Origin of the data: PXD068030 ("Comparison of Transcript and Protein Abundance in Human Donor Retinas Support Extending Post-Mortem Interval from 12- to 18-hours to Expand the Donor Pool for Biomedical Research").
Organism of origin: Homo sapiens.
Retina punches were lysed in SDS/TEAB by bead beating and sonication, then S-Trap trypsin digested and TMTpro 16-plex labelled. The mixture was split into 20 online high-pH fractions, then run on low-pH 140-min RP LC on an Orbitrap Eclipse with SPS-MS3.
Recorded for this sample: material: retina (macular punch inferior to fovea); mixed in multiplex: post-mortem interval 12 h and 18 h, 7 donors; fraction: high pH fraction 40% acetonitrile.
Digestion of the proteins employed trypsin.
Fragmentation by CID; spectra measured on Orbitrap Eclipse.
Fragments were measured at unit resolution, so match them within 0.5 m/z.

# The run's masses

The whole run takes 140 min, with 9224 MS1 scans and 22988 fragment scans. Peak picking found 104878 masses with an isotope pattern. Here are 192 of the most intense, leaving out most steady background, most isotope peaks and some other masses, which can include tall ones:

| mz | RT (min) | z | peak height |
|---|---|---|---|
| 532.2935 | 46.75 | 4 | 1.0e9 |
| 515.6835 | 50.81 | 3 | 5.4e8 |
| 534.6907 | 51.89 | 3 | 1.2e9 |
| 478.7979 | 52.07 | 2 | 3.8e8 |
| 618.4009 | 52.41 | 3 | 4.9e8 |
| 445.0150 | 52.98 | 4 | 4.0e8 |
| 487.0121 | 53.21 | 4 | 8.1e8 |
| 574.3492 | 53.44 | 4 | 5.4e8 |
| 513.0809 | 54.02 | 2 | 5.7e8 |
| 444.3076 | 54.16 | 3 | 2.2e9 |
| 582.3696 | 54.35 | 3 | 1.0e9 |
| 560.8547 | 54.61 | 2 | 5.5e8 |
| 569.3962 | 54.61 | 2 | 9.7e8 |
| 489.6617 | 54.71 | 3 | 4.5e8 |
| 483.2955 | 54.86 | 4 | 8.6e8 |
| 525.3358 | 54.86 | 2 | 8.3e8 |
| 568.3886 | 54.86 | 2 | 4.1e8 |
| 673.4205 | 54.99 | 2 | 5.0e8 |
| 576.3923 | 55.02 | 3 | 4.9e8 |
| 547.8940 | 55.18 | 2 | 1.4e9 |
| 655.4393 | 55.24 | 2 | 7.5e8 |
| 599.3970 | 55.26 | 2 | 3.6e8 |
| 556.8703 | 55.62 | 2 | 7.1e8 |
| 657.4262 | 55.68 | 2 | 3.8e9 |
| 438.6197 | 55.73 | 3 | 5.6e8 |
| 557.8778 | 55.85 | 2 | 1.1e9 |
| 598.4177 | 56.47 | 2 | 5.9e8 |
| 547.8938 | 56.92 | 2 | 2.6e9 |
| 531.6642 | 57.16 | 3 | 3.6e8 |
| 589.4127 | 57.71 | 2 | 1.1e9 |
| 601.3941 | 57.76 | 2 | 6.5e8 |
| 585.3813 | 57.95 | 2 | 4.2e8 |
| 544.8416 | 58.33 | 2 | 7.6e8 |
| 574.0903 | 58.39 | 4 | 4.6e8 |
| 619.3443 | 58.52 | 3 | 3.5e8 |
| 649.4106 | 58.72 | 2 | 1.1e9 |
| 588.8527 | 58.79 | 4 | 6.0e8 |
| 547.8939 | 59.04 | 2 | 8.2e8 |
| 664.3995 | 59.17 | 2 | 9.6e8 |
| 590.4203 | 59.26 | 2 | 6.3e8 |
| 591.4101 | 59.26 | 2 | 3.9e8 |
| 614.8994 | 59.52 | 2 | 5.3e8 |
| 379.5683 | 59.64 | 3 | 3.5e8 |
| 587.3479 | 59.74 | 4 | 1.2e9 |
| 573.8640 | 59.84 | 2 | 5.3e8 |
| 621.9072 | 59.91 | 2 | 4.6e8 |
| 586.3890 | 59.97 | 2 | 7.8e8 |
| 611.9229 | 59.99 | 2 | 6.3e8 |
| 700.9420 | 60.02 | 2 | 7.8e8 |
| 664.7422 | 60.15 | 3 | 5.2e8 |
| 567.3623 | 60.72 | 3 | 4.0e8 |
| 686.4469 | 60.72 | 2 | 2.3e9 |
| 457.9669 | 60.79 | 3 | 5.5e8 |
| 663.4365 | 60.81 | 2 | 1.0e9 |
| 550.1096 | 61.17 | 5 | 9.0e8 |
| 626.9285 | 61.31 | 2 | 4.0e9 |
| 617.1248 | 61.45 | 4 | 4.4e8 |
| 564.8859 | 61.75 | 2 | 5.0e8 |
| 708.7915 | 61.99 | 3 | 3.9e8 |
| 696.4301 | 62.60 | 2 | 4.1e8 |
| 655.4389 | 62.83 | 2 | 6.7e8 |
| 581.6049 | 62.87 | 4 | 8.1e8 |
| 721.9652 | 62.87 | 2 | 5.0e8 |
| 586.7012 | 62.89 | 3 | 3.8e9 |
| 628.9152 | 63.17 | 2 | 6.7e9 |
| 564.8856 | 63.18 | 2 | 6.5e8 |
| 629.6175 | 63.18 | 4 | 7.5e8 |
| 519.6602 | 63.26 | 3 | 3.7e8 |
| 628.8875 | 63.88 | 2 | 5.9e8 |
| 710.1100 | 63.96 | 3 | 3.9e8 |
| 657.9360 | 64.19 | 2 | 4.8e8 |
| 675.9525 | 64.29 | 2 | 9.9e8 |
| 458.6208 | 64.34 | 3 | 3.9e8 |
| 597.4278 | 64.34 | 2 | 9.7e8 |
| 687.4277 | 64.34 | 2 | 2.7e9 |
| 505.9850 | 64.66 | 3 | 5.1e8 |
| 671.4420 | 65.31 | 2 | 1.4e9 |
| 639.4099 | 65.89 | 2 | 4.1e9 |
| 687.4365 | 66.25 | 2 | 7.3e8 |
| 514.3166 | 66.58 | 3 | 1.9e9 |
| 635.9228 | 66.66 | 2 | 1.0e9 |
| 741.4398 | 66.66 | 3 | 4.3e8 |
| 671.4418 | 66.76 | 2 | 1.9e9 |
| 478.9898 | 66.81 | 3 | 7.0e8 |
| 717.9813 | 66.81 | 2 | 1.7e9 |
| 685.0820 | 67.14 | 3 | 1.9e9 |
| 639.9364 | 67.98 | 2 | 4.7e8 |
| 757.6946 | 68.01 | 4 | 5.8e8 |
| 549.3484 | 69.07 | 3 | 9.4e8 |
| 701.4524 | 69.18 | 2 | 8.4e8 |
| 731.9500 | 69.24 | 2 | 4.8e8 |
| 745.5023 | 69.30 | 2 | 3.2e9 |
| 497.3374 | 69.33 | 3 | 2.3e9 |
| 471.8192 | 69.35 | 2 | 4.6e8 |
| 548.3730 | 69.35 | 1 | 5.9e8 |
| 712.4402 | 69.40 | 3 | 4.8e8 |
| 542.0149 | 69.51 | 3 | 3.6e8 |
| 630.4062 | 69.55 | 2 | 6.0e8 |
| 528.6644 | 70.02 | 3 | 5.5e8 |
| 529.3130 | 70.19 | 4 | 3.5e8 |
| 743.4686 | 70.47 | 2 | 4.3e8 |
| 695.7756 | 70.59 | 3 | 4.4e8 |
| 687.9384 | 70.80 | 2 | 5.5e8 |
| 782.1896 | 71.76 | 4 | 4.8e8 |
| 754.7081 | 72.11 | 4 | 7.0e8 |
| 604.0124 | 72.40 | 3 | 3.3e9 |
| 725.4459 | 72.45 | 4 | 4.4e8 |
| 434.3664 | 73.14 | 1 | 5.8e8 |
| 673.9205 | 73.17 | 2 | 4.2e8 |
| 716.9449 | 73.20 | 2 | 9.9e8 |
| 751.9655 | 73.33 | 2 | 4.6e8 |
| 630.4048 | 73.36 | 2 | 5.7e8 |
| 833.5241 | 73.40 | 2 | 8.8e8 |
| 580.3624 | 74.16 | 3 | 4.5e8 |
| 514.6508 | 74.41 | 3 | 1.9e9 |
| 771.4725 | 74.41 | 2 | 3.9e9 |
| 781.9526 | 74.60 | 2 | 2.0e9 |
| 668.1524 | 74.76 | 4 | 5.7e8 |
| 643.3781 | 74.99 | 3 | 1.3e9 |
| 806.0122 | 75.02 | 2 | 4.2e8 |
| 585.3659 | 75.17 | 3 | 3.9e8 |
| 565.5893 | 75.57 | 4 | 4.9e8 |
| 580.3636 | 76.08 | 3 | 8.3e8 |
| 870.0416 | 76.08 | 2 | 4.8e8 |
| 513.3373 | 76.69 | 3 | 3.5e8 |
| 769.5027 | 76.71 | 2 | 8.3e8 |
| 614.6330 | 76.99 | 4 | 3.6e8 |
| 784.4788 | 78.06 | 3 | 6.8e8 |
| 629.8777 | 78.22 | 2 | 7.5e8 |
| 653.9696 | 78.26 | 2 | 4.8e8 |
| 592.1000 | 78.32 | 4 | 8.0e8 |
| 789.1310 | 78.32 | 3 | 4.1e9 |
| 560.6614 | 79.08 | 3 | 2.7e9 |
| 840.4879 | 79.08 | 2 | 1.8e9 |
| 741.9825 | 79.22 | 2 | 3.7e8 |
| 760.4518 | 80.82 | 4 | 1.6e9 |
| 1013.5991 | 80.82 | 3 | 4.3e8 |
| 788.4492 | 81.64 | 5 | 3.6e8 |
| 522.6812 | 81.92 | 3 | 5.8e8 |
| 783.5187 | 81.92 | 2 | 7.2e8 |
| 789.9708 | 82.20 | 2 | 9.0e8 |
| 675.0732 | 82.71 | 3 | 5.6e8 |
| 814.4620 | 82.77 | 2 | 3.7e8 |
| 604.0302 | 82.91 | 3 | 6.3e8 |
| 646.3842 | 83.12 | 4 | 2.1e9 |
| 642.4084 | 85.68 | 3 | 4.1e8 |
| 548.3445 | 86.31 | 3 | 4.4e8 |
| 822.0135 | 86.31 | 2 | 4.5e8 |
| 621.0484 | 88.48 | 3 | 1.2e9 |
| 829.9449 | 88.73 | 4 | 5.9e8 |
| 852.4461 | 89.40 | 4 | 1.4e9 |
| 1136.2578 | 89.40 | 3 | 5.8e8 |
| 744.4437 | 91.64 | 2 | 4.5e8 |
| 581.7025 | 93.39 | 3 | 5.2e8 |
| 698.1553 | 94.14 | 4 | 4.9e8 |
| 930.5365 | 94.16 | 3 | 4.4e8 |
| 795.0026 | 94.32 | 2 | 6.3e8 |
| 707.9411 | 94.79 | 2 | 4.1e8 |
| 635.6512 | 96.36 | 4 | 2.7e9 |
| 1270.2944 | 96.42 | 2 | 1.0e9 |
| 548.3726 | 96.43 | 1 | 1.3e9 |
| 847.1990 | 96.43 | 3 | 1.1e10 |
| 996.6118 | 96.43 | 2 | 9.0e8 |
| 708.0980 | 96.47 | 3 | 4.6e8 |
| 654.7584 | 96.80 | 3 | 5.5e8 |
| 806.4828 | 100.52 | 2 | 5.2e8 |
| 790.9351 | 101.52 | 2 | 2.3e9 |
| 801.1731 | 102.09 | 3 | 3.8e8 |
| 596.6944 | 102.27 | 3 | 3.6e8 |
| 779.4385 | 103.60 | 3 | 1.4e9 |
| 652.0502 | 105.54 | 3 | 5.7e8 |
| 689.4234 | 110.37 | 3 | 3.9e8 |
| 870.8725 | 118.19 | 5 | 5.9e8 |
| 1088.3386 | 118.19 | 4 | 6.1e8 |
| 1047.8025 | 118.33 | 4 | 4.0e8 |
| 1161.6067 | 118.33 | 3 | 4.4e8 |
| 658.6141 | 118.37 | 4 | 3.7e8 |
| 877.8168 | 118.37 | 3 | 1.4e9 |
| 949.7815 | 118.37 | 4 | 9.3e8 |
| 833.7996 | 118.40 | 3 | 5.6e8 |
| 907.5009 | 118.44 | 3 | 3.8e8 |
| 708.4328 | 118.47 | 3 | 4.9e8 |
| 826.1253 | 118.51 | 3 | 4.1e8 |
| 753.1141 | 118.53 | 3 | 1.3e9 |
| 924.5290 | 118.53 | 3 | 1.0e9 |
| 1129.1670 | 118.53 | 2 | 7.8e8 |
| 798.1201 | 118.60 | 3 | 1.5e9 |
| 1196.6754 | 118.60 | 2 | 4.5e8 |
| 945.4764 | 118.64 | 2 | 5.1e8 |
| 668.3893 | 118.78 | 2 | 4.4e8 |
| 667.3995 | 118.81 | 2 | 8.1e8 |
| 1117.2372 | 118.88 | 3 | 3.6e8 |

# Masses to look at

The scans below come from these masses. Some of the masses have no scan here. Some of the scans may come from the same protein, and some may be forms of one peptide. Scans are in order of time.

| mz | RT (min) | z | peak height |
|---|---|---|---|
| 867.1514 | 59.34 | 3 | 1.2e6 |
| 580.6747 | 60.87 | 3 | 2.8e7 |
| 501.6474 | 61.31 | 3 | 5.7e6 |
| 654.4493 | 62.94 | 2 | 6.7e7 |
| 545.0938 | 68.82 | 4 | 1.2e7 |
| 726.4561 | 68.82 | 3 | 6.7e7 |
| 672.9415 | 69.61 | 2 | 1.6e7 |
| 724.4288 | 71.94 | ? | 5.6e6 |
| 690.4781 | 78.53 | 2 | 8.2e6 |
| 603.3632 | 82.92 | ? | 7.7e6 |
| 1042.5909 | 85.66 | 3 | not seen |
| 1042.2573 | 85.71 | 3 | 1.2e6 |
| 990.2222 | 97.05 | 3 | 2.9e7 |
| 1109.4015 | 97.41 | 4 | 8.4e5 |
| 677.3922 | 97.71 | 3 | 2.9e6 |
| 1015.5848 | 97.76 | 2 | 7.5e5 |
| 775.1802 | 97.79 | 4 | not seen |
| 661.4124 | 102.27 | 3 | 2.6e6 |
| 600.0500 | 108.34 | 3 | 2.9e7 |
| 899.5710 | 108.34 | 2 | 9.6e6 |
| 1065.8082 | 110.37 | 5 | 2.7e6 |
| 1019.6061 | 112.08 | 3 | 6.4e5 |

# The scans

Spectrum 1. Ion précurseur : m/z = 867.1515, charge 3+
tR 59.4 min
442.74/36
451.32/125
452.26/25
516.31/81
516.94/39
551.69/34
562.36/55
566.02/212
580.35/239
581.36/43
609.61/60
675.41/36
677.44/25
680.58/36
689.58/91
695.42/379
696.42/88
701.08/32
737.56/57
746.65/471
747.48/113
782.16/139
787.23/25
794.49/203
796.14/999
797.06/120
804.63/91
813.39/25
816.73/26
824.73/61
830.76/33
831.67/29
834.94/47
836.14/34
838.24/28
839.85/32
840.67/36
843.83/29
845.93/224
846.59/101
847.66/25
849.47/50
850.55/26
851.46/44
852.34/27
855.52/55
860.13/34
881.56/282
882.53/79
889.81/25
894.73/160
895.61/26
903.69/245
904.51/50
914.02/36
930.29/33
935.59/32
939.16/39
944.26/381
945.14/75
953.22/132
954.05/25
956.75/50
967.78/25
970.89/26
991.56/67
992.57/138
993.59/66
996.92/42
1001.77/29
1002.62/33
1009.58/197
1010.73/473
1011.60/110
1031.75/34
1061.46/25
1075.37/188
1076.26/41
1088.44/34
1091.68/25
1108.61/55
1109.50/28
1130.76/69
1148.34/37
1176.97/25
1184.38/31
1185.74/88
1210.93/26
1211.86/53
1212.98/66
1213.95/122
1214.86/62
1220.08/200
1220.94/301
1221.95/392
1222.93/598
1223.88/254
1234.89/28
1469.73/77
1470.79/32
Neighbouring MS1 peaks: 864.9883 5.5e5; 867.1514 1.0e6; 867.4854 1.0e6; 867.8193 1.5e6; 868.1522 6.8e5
Assignment: (+304.21)-K(+304.21)FFVSC(+57.02)NVQSVDEK(+304.21)
Match probability: 99%
Assigned peaks: y1 = 451.32 | y1 isotope = 452.26 | b3++ = 516.31 | y2-H2O = 562.36 | b4++ = 566.02 | y2 = 580.35 | y2 isotope = 581.36 | y3-H2O = 677.44 | b6++ = 689.58 | y3 = 695.42 | y3 isotope = 696.42 | b1 = 737.56 | b7++ = 746.65 | y4 = 794.49 | b8++ = 796.14 | b9++ = 860.13 | y5 = 881.56 | y5 isotope = 882.53 | b10-H2O++ = 894.73 | b10++ = 903.69 | b11-H2O++ = 944.26 | b11++ = 953.22 | y6-H2O = 991.56 | y6-NH3 = 992.57 | y6-NH3 isotope = 993.59 | y6 = 1009.58 | b12++ = 1010.73 | b3 = 1031.75 | b13++ = 1075.37 | y7 = 1108.61 | y7 isotope = 1109.50 | b4 = 1130.76 | y10 = 1469.73 | y10 isotope = 1470.79

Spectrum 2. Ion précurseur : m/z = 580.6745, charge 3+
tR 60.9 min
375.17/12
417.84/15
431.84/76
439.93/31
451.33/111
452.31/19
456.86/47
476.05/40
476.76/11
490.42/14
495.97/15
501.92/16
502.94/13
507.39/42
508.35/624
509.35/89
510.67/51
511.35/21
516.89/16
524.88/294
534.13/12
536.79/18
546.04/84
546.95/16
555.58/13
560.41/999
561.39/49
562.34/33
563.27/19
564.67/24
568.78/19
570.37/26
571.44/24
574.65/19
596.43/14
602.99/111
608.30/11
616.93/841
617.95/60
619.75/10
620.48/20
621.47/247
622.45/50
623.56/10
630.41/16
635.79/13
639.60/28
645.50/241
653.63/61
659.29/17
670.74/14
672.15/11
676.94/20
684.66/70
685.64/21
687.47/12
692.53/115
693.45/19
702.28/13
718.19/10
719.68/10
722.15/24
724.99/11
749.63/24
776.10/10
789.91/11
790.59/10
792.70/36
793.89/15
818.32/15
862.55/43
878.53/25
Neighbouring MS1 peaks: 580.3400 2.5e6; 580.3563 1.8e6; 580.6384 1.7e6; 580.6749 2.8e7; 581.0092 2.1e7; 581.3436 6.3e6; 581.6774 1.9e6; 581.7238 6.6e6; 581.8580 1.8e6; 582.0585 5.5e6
Assignment: (+304.21)-HSGYLWAIGK(+304.21)
Match probability: 99%
Assigned peaks: y5++ = 439.93 | y1 = 451.33 | y1 isotope = 452.31 | y2 = 508.35 | y2 isotope = 509.35 | b2-H2O = 511.35 | b6++ = 524.88 | b7++ = 560.41 | b8++ = 616.93 | y3 = 621.47 | y3 isotope = 622.45 | b9++ = 645.50 | y4 = 692.53 | y4 isotope = 693.45 | b5 = 862.55 | y5 = 878.53

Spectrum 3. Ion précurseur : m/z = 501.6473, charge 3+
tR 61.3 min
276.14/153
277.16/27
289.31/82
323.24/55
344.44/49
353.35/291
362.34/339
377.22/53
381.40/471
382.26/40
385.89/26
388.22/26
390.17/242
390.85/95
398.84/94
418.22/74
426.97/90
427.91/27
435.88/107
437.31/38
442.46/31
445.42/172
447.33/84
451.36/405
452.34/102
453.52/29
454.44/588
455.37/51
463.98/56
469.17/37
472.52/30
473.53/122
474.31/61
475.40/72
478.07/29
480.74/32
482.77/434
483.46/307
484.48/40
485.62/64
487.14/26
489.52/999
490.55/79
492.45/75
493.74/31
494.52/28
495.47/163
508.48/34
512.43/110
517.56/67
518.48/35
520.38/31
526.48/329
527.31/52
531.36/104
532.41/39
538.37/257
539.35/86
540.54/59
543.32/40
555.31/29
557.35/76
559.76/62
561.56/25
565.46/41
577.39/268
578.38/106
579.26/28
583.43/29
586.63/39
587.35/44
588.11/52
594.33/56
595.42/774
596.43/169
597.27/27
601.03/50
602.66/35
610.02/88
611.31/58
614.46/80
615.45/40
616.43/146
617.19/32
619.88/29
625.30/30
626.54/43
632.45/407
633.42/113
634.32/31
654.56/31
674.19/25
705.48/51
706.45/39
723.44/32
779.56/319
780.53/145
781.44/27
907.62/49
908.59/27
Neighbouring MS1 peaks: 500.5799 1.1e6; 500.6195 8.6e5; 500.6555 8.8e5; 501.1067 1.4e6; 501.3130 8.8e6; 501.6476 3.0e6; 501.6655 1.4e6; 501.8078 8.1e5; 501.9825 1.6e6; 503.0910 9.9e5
Assignment: (+304.21)-ILTFQGSK(+304.21) picked at isotope +1
Match probability: 99%
Assigned peaks: y4-H2O++ = 353.35 | y4++ = 362.34 | b4-H2O++ = 381.40 | y5-H2O++ = 426.97 | y5++ = 435.88 | b5-H2O++ = 445.42 | y1 = 451.36 | y1 isotope = 452.34 | b5++ = 454.44 | b6++ = 482.77 | parent-H2O+++ = 495.47 | y2-H2O = 520.38 | b7++ = 526.48 | b2 = 531.36 | b2 isotope = 532.41 | y2 = 538.37 | y2 isotope = 539.35 | y3-H2O = 577.39 | y3 = 595.42 | y3 isotope = 596.43 | b3-H2O = 614.46 | b3-H2O isotope = 615.45 | b3 = 632.45 | b3 isotope = 633.42 | y4 = 723.44 | b4 = 779.56 | b4 isotope = 780.53 | b5 = 907.62 | b5 isotope = 908.59

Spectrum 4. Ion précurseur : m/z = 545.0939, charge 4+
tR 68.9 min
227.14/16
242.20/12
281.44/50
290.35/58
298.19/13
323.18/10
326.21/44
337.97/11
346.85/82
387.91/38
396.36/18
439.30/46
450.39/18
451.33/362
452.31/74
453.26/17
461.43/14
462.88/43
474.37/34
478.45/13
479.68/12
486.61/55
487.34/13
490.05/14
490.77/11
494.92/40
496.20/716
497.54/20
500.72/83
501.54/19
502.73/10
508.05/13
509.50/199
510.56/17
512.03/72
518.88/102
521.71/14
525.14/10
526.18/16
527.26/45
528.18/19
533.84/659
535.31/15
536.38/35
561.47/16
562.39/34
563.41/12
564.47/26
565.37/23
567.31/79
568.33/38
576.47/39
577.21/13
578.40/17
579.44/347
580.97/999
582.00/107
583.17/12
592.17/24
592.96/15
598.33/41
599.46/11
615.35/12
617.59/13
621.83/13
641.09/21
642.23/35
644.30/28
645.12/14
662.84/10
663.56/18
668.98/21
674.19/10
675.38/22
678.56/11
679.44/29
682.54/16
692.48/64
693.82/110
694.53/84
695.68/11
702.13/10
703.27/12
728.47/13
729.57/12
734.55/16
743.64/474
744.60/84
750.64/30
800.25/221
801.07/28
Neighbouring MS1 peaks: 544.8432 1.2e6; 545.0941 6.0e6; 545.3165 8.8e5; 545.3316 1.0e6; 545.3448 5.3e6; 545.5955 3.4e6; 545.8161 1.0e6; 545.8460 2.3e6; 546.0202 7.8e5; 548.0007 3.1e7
Assignment: (+304.21)-YFLK(+304.21)PEVLQK(+304.21)
Match probability: 99%
Assigned peaks: y3++ = 346.85 | y1 = 451.33 | y1 isotope = 452.31 | y6-H2O++ or y6-NH3++ = 500.72 | y6++ = 509.50 | y2-NH3 = 562.39 | y2-NH3 isotope = 563.41 | y2 = 579.44 | b4++ = 580.97 | y3 = 692.48 | b6++ = 693.82 | b7++ = 743.64 | b8++ = 800.25

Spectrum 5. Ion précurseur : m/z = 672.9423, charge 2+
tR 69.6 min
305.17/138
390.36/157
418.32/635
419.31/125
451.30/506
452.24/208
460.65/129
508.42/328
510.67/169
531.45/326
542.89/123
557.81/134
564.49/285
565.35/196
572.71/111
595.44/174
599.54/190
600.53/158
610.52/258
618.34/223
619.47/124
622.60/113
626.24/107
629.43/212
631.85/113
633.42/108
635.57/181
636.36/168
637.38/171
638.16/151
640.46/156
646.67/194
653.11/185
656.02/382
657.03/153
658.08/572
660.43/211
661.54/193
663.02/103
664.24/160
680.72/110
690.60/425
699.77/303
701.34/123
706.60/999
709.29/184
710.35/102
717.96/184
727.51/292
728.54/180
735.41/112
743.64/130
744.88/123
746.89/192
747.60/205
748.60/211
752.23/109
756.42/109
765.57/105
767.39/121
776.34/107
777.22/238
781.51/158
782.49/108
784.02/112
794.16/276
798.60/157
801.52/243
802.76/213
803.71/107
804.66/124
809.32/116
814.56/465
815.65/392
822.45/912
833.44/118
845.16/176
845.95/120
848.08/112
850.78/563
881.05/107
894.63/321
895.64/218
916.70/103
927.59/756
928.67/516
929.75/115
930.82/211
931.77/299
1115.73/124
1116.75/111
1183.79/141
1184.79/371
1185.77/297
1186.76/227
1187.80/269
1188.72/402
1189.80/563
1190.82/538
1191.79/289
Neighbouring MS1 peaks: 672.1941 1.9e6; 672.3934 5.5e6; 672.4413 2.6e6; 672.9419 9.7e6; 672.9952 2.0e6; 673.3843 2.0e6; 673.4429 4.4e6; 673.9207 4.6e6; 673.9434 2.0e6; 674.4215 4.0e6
Assignment: (+304.21)-LLDRLVRR
Match probability: 25%
Runners-up: other (75%)
Assigned peaks: a1 = 390.36 | b1 = 418.32 | b1 isotope = 419.31 | b2 = 531.45 | parent-H2O++ = 664.24 | y6 = 814.56 | y7 = 927.59 | y7 isotope = 928.67

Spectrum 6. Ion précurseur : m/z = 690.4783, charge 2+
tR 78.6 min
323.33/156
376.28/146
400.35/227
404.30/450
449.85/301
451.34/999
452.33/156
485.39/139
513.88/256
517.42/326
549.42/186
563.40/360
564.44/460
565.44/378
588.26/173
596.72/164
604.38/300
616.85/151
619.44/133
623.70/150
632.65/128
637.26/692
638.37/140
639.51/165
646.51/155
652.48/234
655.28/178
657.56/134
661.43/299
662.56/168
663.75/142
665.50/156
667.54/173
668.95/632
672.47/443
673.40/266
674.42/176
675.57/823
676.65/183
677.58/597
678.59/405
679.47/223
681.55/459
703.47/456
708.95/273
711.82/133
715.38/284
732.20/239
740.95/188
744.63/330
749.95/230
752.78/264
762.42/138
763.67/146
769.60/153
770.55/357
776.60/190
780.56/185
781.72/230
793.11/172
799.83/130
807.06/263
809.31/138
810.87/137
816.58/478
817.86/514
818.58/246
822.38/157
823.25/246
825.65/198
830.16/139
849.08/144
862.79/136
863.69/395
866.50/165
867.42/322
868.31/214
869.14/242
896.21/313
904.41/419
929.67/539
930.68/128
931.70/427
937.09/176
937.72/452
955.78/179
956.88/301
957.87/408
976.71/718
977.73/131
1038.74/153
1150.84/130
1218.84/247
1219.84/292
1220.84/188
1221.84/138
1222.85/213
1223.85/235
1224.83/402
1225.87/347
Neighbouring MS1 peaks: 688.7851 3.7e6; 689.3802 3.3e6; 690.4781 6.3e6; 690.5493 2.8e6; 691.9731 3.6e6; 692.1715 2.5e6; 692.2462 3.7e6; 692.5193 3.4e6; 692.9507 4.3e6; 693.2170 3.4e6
Assignment: (+304.21)-VLSVLIK(+304.21)
Match probability: 85%
Runners-up: (+304.21)-VLSVIIK(+304.21) (10%)
The sequence fits with Ile and with Leu.
Assigned peaks, assuming the first: a1 = 376.28 | b1 = 404.30 | y1 = 451.34 | y1 isotope = 452.33 | b2 = 517.42 | y2 = 564.44 | b3 = 604.38 | y3 = 677.58 | parent-H2O++ = 681.55 | b4 = 703.47 | y4 = 776.60 | b5 = 816.58 | y5 = 863.69 | b6 = 929.67 | b6 isotope = 930.68 | y6 = 976.71 | y6 isotope = 977.73

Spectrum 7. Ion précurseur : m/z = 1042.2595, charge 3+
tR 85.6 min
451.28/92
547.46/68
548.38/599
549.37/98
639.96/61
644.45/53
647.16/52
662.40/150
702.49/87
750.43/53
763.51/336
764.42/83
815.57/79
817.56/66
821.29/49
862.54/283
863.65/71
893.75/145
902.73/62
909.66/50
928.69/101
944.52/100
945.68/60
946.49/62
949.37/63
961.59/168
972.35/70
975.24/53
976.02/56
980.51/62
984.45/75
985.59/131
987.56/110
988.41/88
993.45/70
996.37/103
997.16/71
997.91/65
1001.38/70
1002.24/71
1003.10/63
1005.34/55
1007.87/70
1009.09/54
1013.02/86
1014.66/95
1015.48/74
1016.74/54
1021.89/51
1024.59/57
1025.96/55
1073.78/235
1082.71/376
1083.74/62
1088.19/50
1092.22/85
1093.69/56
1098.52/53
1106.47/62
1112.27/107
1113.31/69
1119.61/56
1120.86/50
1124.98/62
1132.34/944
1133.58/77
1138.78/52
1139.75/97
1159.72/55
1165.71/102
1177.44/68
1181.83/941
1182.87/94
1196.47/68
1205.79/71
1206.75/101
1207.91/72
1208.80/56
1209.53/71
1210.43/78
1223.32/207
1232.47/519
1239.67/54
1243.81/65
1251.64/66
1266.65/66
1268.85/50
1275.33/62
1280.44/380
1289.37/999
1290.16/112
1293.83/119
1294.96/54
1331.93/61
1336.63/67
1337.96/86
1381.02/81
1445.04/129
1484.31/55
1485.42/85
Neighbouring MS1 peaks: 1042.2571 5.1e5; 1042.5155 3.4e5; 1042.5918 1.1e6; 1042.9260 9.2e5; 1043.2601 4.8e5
Assignment: (+304.21)-RYTIAALLSPYSYSTTAVVTNPK(+304.21)
Match probability: 99%
Assigned peaks: y1 = 451.28 | y2 = 548.38 | y2 isotope = 549.37 | y3-H2O = 644.45 | y3 = 662.40 | y4 = 763.51 | y4 isotope = 764.42 | y5 = 862.54 | y5 isotope = 863.65 | b5 = 909.66 | y6-NH3 = 944.52 | y6-NH3 isotope = 945.68 | y6 = 961.59 | b6 = 980.51 | b15-H2O++ = 987.56 | b15++ = 996.37 | y7-H2O = 1014.66 | y7-H2O isotope = 1015.48 | y16++ = 1016.74 | b17++ = 1082.71 | b7 = 1093.69 | b18++ = 1132.34 | b19++ = 1181.83 | b8 = 1206.75 | b8 isotope = 1207.91 | b20-H2O++ = 1223.32 | b20++ = 1232.47 | b21-H2O++ = 1280.44 | b21++ = 1289.37 | b9 = 1293.83 | b9 isotope = 1294.96 | b22++ = 1337.96

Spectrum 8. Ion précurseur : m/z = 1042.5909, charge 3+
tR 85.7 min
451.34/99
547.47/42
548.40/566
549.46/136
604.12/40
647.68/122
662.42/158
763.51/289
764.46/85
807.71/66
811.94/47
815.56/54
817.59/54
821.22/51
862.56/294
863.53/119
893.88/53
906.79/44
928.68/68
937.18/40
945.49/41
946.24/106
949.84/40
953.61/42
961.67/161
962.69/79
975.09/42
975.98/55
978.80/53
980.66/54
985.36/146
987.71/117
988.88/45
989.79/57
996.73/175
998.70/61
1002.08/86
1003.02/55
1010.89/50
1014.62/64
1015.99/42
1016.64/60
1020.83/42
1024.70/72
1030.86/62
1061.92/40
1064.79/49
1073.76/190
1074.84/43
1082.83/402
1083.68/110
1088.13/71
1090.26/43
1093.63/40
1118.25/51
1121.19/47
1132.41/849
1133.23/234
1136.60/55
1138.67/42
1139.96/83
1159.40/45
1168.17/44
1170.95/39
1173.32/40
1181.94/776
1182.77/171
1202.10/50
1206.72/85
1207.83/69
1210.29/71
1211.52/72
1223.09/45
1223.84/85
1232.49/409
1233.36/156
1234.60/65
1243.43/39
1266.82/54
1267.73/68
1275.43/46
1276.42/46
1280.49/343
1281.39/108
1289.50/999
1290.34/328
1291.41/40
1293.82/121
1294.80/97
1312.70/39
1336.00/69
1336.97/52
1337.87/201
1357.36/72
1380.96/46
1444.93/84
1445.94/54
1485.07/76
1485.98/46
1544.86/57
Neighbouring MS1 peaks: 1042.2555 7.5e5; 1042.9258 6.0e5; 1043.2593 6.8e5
Assignment: (+304.21)-RYTIAALLSPYSYSTTAVVTNPK(+304.21) picked at isotope +1
Match probability: 99%
Assigned peaks: y1 = 451.34 | y2 = 548.40 | y2 isotope = 549.46 | b9++ = 647.68 | y3 = 662.42 | y4 = 763.51 | y4 isotope = 764.46 | y5 = 862.56 | y5 isotope = 863.53 | b14++ = 946.24 | y6 = 961.67 | b6 = 980.66 | b15-H2O++ = 987.71 | b15++ = 996.73 | y7-H2O = 1014.62 | y16++ = 1016.64 | b17++ = 1082.83 | b7 = 1093.63 | b18++ = 1132.41 | b19++ = 1181.94 | b8 = 1206.72 | b8 isotope = 1207.83 | b20++ = 1232.49 | b21-H2O++ = 1280.49 | b21++ = 1289.50 | b9 = 1293.82 | b9 isotope = 1294.80 | b22++ = 1337.87

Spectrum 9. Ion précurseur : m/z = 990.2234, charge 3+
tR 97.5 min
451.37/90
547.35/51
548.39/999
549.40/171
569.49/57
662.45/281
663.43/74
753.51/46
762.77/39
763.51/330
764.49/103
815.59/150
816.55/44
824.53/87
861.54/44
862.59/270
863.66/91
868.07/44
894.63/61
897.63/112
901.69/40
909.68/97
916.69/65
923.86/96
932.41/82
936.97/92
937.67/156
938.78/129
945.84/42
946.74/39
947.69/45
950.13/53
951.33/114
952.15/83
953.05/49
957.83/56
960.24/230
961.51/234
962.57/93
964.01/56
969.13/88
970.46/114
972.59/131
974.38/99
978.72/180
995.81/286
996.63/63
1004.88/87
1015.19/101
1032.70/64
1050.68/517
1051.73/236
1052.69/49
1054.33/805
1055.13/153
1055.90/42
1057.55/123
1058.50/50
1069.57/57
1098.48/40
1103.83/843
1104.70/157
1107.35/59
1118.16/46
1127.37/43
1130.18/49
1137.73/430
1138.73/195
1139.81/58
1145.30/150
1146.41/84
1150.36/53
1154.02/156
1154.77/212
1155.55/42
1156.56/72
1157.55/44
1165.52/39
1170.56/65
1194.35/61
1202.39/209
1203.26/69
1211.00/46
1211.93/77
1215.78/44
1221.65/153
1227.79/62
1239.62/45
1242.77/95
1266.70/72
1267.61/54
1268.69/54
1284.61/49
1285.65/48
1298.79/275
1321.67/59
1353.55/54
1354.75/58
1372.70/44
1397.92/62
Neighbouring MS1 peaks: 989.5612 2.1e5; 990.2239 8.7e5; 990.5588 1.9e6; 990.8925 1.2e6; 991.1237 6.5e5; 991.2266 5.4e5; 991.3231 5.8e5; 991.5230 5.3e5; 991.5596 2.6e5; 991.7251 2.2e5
Against scan 7, this peptide measures about 156.11 Da lighter. The peaks in common include that scan's y1, y2, y3, y4, y5 and y6. Moved by the same mass: that scan's b5 to 753.51 (b4 here), b6 to 824.53 (b5 here), b7 to 937.67 (b6 here), b8 to 1050.68 (b7 here), b9 to 1137.73 (b8 here).
Assignment: (+304.21)-YTIAALLSPYSYSTTAVVTNPK(+304.21)
Match probability: 99%
Assigned peaks: y1 = 451.37 | y2 = 548.39 | y2 isotope = 549.40 | y3 = 662.45 | y3 isotope = 663.43 | b4 = 753.51 | y4 = 763.51 | y4 isotope = 764.49 | b12-H2O++ = 815.59 | b5 = 824.53 | y5 = 862.59 | y5 isotope = 863.66 | b14-H2O++ or a6 = 909.68 | y14++ = 916.69 | b6 = 937.67 | y15++ or b15-H2O++ = 960.24 | y6 = 961.51 | y6 isotope = 962.57 | b15++ = 969.13 | b16++ = 1004.88 | b7 = 1050.68 | b7 isotope = 1051.73 | b17++ = 1054.33 | b18++ = 1103.83 | b8 = 1137.73 | b8 isotope = 1138.73 | b19-H2O++ = 1145.30 | b19++ = 1154.02 | b20-H2O++ = 1202.39 | b10 = 1397.92

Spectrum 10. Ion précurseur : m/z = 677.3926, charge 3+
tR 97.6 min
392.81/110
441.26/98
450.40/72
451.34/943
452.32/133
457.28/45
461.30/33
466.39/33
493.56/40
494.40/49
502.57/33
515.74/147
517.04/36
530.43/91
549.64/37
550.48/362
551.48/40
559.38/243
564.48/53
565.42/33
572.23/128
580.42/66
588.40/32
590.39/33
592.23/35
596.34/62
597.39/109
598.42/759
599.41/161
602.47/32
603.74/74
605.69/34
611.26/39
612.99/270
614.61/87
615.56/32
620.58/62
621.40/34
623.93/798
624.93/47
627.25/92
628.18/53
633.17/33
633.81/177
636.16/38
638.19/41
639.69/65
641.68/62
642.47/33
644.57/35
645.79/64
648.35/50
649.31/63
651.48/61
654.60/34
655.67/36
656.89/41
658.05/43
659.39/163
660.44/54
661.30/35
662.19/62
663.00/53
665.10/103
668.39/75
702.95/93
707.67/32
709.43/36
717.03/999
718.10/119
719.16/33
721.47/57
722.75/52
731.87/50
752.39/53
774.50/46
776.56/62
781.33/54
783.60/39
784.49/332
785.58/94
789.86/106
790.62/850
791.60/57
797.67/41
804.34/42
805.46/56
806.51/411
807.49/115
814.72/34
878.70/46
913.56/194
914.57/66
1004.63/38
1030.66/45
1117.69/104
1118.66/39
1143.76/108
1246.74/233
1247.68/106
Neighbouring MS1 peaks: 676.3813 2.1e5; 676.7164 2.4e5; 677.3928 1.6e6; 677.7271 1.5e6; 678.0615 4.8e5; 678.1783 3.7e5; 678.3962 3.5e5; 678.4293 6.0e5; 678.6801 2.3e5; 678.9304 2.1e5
Assignment: (+304.21)-FGSPLPTIEWFK(+304.21)
Match probability: 99%
Assigned peaks: y3++ = 392.81 | y1 = 451.34 | b8-H2O++ = 550.48 | b8++ = 559.38 | y2-H2O = 580.42 | b3 = 596.34 | y2 = 598.42 | y2 isotope = 599.41 | y7++ = 612.99 | b9++ = 623.93 | b10++ = 717.03 | y3 = 784.49 | y3 isotope = 785.58 | y11++ = 789.86 | b11++ = 790.62 | b5 = 806.51 | b5 isotope = 807.49 | y4 = 913.56 | y4 isotope = 914.57 | b7 = 1004.63 | b8 = 1117.69 | b8 isotope = 1118.66 | b9 = 1246.74 | b9 isotope = 1247.68

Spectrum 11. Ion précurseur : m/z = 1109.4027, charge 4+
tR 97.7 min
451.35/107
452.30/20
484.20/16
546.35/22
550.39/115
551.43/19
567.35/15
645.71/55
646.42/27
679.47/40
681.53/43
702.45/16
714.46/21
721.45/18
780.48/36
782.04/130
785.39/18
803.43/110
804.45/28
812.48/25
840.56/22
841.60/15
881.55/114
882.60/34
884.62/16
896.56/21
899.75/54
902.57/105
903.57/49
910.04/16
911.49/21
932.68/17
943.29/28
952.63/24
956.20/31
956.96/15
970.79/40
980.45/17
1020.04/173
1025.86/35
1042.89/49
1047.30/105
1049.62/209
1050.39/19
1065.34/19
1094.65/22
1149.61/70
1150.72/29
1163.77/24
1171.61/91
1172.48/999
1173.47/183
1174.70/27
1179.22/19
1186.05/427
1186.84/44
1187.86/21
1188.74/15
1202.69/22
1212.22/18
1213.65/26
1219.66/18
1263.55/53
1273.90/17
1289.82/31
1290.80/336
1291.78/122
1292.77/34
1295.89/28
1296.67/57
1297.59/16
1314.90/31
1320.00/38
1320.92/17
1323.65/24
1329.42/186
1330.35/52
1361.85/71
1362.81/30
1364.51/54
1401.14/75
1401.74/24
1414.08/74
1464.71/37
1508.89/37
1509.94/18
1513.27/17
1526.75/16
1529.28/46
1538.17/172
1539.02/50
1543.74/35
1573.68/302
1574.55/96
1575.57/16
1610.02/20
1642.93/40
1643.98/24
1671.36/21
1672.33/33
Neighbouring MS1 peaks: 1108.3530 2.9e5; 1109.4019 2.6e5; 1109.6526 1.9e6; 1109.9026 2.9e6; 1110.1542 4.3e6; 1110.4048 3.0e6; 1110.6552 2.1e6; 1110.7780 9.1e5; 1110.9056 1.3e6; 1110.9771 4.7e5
Assignment: (+304.21)-IGGIGTVPVGRVETGVLK(+304.21)PGMVVTFAPVNVTTEVK(+304.21)
Match probability: 99%
Assigned peaks: y1 = 451.35 | y1 isotope = 452.30 | y2 = 550.39 | y2 isotope = 551.43 | y3 = 679.47 | y10++ = 681.53 | b5 = 702.45 | y4 = 780.48 | b6 = 803.43 | b6 isotope = 804.45 | y5 = 881.55 | y5 isotope = 882.60 | b7 = 902.57 | b7 isotope = 903.57 | y17++ = 1047.30 | y7 = 1094.65 | b18++ = 1171.61 | y9 = 1290.80 | y9 isotope = 1291.78 | y19++ = 1320.00 | y10 = 1361.85 | y10 isotope = 1362.81 | y11 = 1508.89 | y11 isotope = 1509.94

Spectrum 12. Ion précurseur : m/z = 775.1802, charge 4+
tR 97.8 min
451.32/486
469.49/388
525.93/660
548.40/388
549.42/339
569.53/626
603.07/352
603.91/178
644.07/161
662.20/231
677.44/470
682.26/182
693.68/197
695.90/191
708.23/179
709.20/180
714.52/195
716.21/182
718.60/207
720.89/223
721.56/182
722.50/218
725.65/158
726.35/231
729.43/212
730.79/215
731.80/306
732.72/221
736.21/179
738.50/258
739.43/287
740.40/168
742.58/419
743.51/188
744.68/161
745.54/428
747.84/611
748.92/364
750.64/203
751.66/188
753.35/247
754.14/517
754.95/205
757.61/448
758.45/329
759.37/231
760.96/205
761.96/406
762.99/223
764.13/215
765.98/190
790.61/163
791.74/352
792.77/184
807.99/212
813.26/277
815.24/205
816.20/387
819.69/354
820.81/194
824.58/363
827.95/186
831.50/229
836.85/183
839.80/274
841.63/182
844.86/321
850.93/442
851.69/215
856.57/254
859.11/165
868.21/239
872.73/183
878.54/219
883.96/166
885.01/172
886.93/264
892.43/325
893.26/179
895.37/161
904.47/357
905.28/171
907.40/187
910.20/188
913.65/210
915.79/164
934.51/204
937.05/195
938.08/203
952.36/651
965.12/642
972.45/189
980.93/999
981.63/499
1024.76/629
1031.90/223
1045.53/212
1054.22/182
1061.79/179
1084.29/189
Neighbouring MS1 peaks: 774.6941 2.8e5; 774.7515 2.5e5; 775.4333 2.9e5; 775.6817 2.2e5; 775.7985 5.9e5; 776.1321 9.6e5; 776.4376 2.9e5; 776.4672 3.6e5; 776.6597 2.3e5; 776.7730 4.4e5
Relative to scan 9, the neutral mass is about 129.04 Da heavier. Recurring here: that scan's b17++. Moved by the same mass: scan 9's y2 to 677.44 (y3 here), y3 to 791.74 (y4 here), y4 to 892.43 (y5 here).
Assignment: (+304.21)-YTIAALLSPYSYSTTAVVTNPK(+304.21)E
Match probability: 90%
Assigned peaks: b2 = 569.53 | y3 = 677.44 | y4 = 791.74 | y4 isotope = 792.77 | b5 or b12++ = 824.58 | y13++ = 850.93 | b13++ = 868.21 | y5 = 892.43 | y5 isotope = 893.26 | y16++ = 1024.76 | b17++ = 1054.22

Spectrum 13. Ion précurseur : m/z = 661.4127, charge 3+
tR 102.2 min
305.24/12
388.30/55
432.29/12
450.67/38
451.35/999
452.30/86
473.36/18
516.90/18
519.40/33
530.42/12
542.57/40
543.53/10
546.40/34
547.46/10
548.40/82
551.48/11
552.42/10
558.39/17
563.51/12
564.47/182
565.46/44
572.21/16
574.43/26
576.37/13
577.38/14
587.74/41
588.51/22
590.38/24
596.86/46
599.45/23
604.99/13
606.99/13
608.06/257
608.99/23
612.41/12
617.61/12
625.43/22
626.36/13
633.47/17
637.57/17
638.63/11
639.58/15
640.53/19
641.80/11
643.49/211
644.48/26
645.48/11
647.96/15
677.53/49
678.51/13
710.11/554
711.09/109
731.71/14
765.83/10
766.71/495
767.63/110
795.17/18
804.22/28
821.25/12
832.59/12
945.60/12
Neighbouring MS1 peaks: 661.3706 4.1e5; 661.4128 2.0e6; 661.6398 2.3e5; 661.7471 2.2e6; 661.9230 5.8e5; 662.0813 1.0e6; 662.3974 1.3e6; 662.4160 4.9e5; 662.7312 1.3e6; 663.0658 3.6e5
Assignment: (+304.21)-LATLELSC(+57.02)LLLK(+304.21)
Match probability: 99%
Assigned peaks: y1 = 451.35 | y1 isotope = 452.30 | y6++ = 519.40 | y2-H2O = 546.40 | y2-H2O isotope = 547.46 | y2 = 564.47 | y2 isotope = 565.46 | b3 = 590.38 | b8++ = 596.86 | y3 = 677.53 | y3 isotope = 678.51 | b10++ = 710.11 | b11++ = 766.71

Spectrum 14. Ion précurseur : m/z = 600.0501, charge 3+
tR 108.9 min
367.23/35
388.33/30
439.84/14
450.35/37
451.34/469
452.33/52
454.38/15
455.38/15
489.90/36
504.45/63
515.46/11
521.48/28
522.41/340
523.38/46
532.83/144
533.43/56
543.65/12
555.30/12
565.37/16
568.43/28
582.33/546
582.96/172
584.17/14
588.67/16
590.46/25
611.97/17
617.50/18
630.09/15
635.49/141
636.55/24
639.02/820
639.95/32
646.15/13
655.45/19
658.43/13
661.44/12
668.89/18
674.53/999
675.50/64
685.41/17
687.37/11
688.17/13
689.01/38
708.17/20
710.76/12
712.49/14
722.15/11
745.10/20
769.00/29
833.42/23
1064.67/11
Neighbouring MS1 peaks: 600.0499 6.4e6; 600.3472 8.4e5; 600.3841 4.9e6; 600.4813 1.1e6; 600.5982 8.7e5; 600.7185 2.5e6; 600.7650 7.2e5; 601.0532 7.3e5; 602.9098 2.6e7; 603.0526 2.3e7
Assignment: (+304.21)-FVTILEGVLAK(+304.21)
Match probability: 99%
Assigned peaks: y1 = 451.34 | y2 = 522.41 | b7++ = 532.83 | b8++ = 582.33 | y3 = 635.49 | y3 isotope = 636.55 | b9++ = 639.02

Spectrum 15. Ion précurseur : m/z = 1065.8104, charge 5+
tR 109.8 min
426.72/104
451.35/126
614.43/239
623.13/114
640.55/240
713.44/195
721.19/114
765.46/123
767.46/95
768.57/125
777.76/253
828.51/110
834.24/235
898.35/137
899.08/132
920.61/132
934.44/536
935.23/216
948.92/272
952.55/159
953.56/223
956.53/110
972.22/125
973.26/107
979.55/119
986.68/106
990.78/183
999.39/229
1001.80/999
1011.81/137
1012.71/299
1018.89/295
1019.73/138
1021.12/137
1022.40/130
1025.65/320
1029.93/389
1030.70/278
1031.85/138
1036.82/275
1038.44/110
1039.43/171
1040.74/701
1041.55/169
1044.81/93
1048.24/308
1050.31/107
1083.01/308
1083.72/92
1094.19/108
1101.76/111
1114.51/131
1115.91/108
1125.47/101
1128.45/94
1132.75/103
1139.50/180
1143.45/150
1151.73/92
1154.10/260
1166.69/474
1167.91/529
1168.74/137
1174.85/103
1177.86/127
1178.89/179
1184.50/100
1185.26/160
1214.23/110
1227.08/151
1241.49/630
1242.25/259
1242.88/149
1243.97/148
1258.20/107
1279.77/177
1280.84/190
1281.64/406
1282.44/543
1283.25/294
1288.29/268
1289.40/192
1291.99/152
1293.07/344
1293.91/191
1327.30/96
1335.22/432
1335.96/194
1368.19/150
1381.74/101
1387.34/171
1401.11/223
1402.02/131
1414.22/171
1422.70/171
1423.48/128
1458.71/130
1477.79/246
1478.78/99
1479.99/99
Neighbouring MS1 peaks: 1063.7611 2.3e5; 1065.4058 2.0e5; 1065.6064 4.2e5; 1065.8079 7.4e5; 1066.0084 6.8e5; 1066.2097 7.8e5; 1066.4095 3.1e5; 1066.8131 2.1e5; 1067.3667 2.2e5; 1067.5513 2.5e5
Assignment: (+304.21)-K(+304.21)DGN(+0.98)ASGTTLLEALDC(+57.02)ILPPTRPTDK(+304.21)PLRLPLQDVYK(+304.21) picked at isotope +1
Match probability: 55%
Runners-up: (+304.21)-K(+304.21)DGNASGTTLLEALDC(+57.02)ILPPTRPTDK(+304.21)PLRLPLQDVYK(+304.21) picked at isotope +2 (30%)
The 1 Da shift has two readings: isotope or deamidation.
Assigned peaks, assuming the first: y1 = 451.35 | y2 = 614.43 | y3 = 713.44 | y4 = 828.51 | b12++ = 899.08 | b13++ = 934.44 | y5 = 956.53 | b25+++ = 1083.01 | y7 = 1166.69 | b17++ = 1185.26 | b18++ = 1241.49 | y8 = 1279.77

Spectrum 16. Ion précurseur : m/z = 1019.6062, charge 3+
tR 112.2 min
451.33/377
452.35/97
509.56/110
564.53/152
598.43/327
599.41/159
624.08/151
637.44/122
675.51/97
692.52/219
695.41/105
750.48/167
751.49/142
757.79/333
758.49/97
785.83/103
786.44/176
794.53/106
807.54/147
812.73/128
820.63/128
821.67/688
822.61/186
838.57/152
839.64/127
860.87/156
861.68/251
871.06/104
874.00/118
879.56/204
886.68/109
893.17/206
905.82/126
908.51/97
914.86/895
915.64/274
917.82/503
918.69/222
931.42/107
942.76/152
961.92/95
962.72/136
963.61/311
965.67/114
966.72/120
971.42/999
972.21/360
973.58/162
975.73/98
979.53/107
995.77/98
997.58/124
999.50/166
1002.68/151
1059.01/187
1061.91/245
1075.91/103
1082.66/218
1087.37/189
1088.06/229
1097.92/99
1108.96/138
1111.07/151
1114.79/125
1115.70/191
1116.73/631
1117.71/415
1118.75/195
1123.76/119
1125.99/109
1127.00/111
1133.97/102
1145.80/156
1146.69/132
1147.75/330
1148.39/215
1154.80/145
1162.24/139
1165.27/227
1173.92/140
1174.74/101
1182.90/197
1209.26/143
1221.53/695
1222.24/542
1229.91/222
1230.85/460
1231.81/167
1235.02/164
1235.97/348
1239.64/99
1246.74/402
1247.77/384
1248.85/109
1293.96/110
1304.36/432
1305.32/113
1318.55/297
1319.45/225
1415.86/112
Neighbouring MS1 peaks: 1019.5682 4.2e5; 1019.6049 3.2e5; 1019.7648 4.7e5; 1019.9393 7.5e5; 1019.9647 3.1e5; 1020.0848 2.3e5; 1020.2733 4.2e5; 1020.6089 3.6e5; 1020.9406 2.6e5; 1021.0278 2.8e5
Assignment: (+304.21)-QLNLLSTATPAVGAWLVPIDQLK(+304.21)
Match probability: 99%
Assigned peaks: y1 = 451.33 | y1 isotope = 452.35 | y2 = 564.53 | y3 = 692.52 | b12++ = 757.79 | y4 = 807.54 | b14++ = 821.67 | b5 = 886.68 | b15++ = 914.86 | b16++ = 971.42 | b6 = 973.58 | y7 = 1116.73 | y7 isotope = 1117.71 | b19++ = 1125.99 | b8 = 1145.80 | b8 isotope = 1146.69 | y8 = 1229.91 | b9 = 1246.74 | b9 isotope = 1247.77 | y9 = 1415.86

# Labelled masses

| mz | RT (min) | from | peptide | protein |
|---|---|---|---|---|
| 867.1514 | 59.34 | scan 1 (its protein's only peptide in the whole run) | (+304.21)-K(+304.21)FFVSC(+57.02)NVQSVDEK(+304.21) | THEM4 (rests on one peptide) |
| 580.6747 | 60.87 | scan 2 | (+304.21)-HSGYLWAIGK(+304.21) | CADPS |
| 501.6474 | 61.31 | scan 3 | (+304.21)-ILTFQGSK(+304.21) picked at isotope +1 | NRCAM |
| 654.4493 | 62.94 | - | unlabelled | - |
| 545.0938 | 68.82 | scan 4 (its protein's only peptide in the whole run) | (+304.21)-YFLK(+304.21)PEVLQK(+304.21) | NCEH1 (rests on one peptide) |
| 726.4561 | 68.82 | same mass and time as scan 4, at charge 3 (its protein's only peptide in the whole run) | (+304.21)-YFLK(+304.21)PEVLQK(+304.21) | NCEH1 (rests on one peptide) |
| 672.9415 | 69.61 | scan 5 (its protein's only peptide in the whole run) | (+304.21)-LLDRLVRR (only a guess) | DIPK2A, if the peptide is right (rests on one peptide) |
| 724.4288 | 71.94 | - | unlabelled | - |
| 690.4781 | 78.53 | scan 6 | (+304.21)-VLSVLIK(+304.21) | BLTP1 (or a close relative) |
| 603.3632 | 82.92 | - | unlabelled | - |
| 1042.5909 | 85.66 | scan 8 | (+304.21)-RYTIAALLSPYSYSTTAVVTNPK(+304.21) picked at isotope +1 | TTR |
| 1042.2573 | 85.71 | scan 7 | (+304.21)-RYTIAALLSPYSYSTTAVVTNPK(+304.21) | TTR |
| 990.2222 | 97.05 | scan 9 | (+304.21)-YTIAALLSPYSYSTTAVVTNPK(+304.21) | TTR |
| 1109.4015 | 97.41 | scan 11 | (+304.21)-IGGIGTVPVGRVETGVLK(+304.21)PGMVVTFAPVNVTTEVK(+304.21) | EEF1A1 (or a close relative) |
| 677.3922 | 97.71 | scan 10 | (+304.21)-FGSPLPTIEWFK(+304.21) | NRCAM |
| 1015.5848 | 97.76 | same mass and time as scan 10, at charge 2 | (+304.21)-FGSPLPTIEWFK(+304.21) | NRCAM |
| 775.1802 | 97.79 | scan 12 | (+304.21)-YTIAALLSPYSYSTTAVVTNPK(+304.21)E | TTR |
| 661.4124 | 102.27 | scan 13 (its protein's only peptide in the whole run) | (+304.21)-LATLELSC(+57.02)LLLK(+304.21) | CLEC16A (rests on one peptide) |
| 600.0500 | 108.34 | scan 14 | (+304.21)-FVTILEGVLAK(+304.21) | CADPS |
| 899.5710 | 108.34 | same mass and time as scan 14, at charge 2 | (+304.21)-FVTILEGVLAK(+304.21) | CADPS |
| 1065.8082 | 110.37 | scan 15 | (+304.21)-K(+304.21)DGN(+0.98)ASGTTLLEALDC(+57.02)ILPPTRPTDK(+304.21)PLRLPLQDVYK(+304.21) picked at isotope +1 (uncertain) | EEF1A1 (or a close relative) |
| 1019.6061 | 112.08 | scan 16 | (+304.21)-QLNLLSTATPAVGAWLVPIDQLK(+304.21) | BLTP1 |

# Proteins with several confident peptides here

- Scans 2 and 14: 2 peptides of Calcium-dependent secretion activator 1 (CADPS, Q9ULU8). These scans cover residues 524-533 and 1185-1195 of its 1353 residues.
- Scans 3 and 10: 2 peptides of Neuronal cell adhesion molecule (NRCAM, Q92823). These scans cover residues 479-490 and 903-910 of its 1304 residues.
- Scans 6 and 16: 2 peptides of Bridge-like lipid transfer protein family member 1 (BLTP1, Q2LD37). These scans cover residues 2026-2048 and 4979-4985 of its 5005 residues. 1 of the peptides could also come from a close relative.
- Scans 7, 8, 9 and 12: 3 peptides of Transthyretin (TTR, P02766). These scans cover residues 124-147 of its 147 residues.
- Scans 11 and 15: 2 peptides of Elongation factor 1-alpha 1 (EEF1A1, P68104). These scans cover residues 219-290 of its 462 residues. Each could also come from a close relative.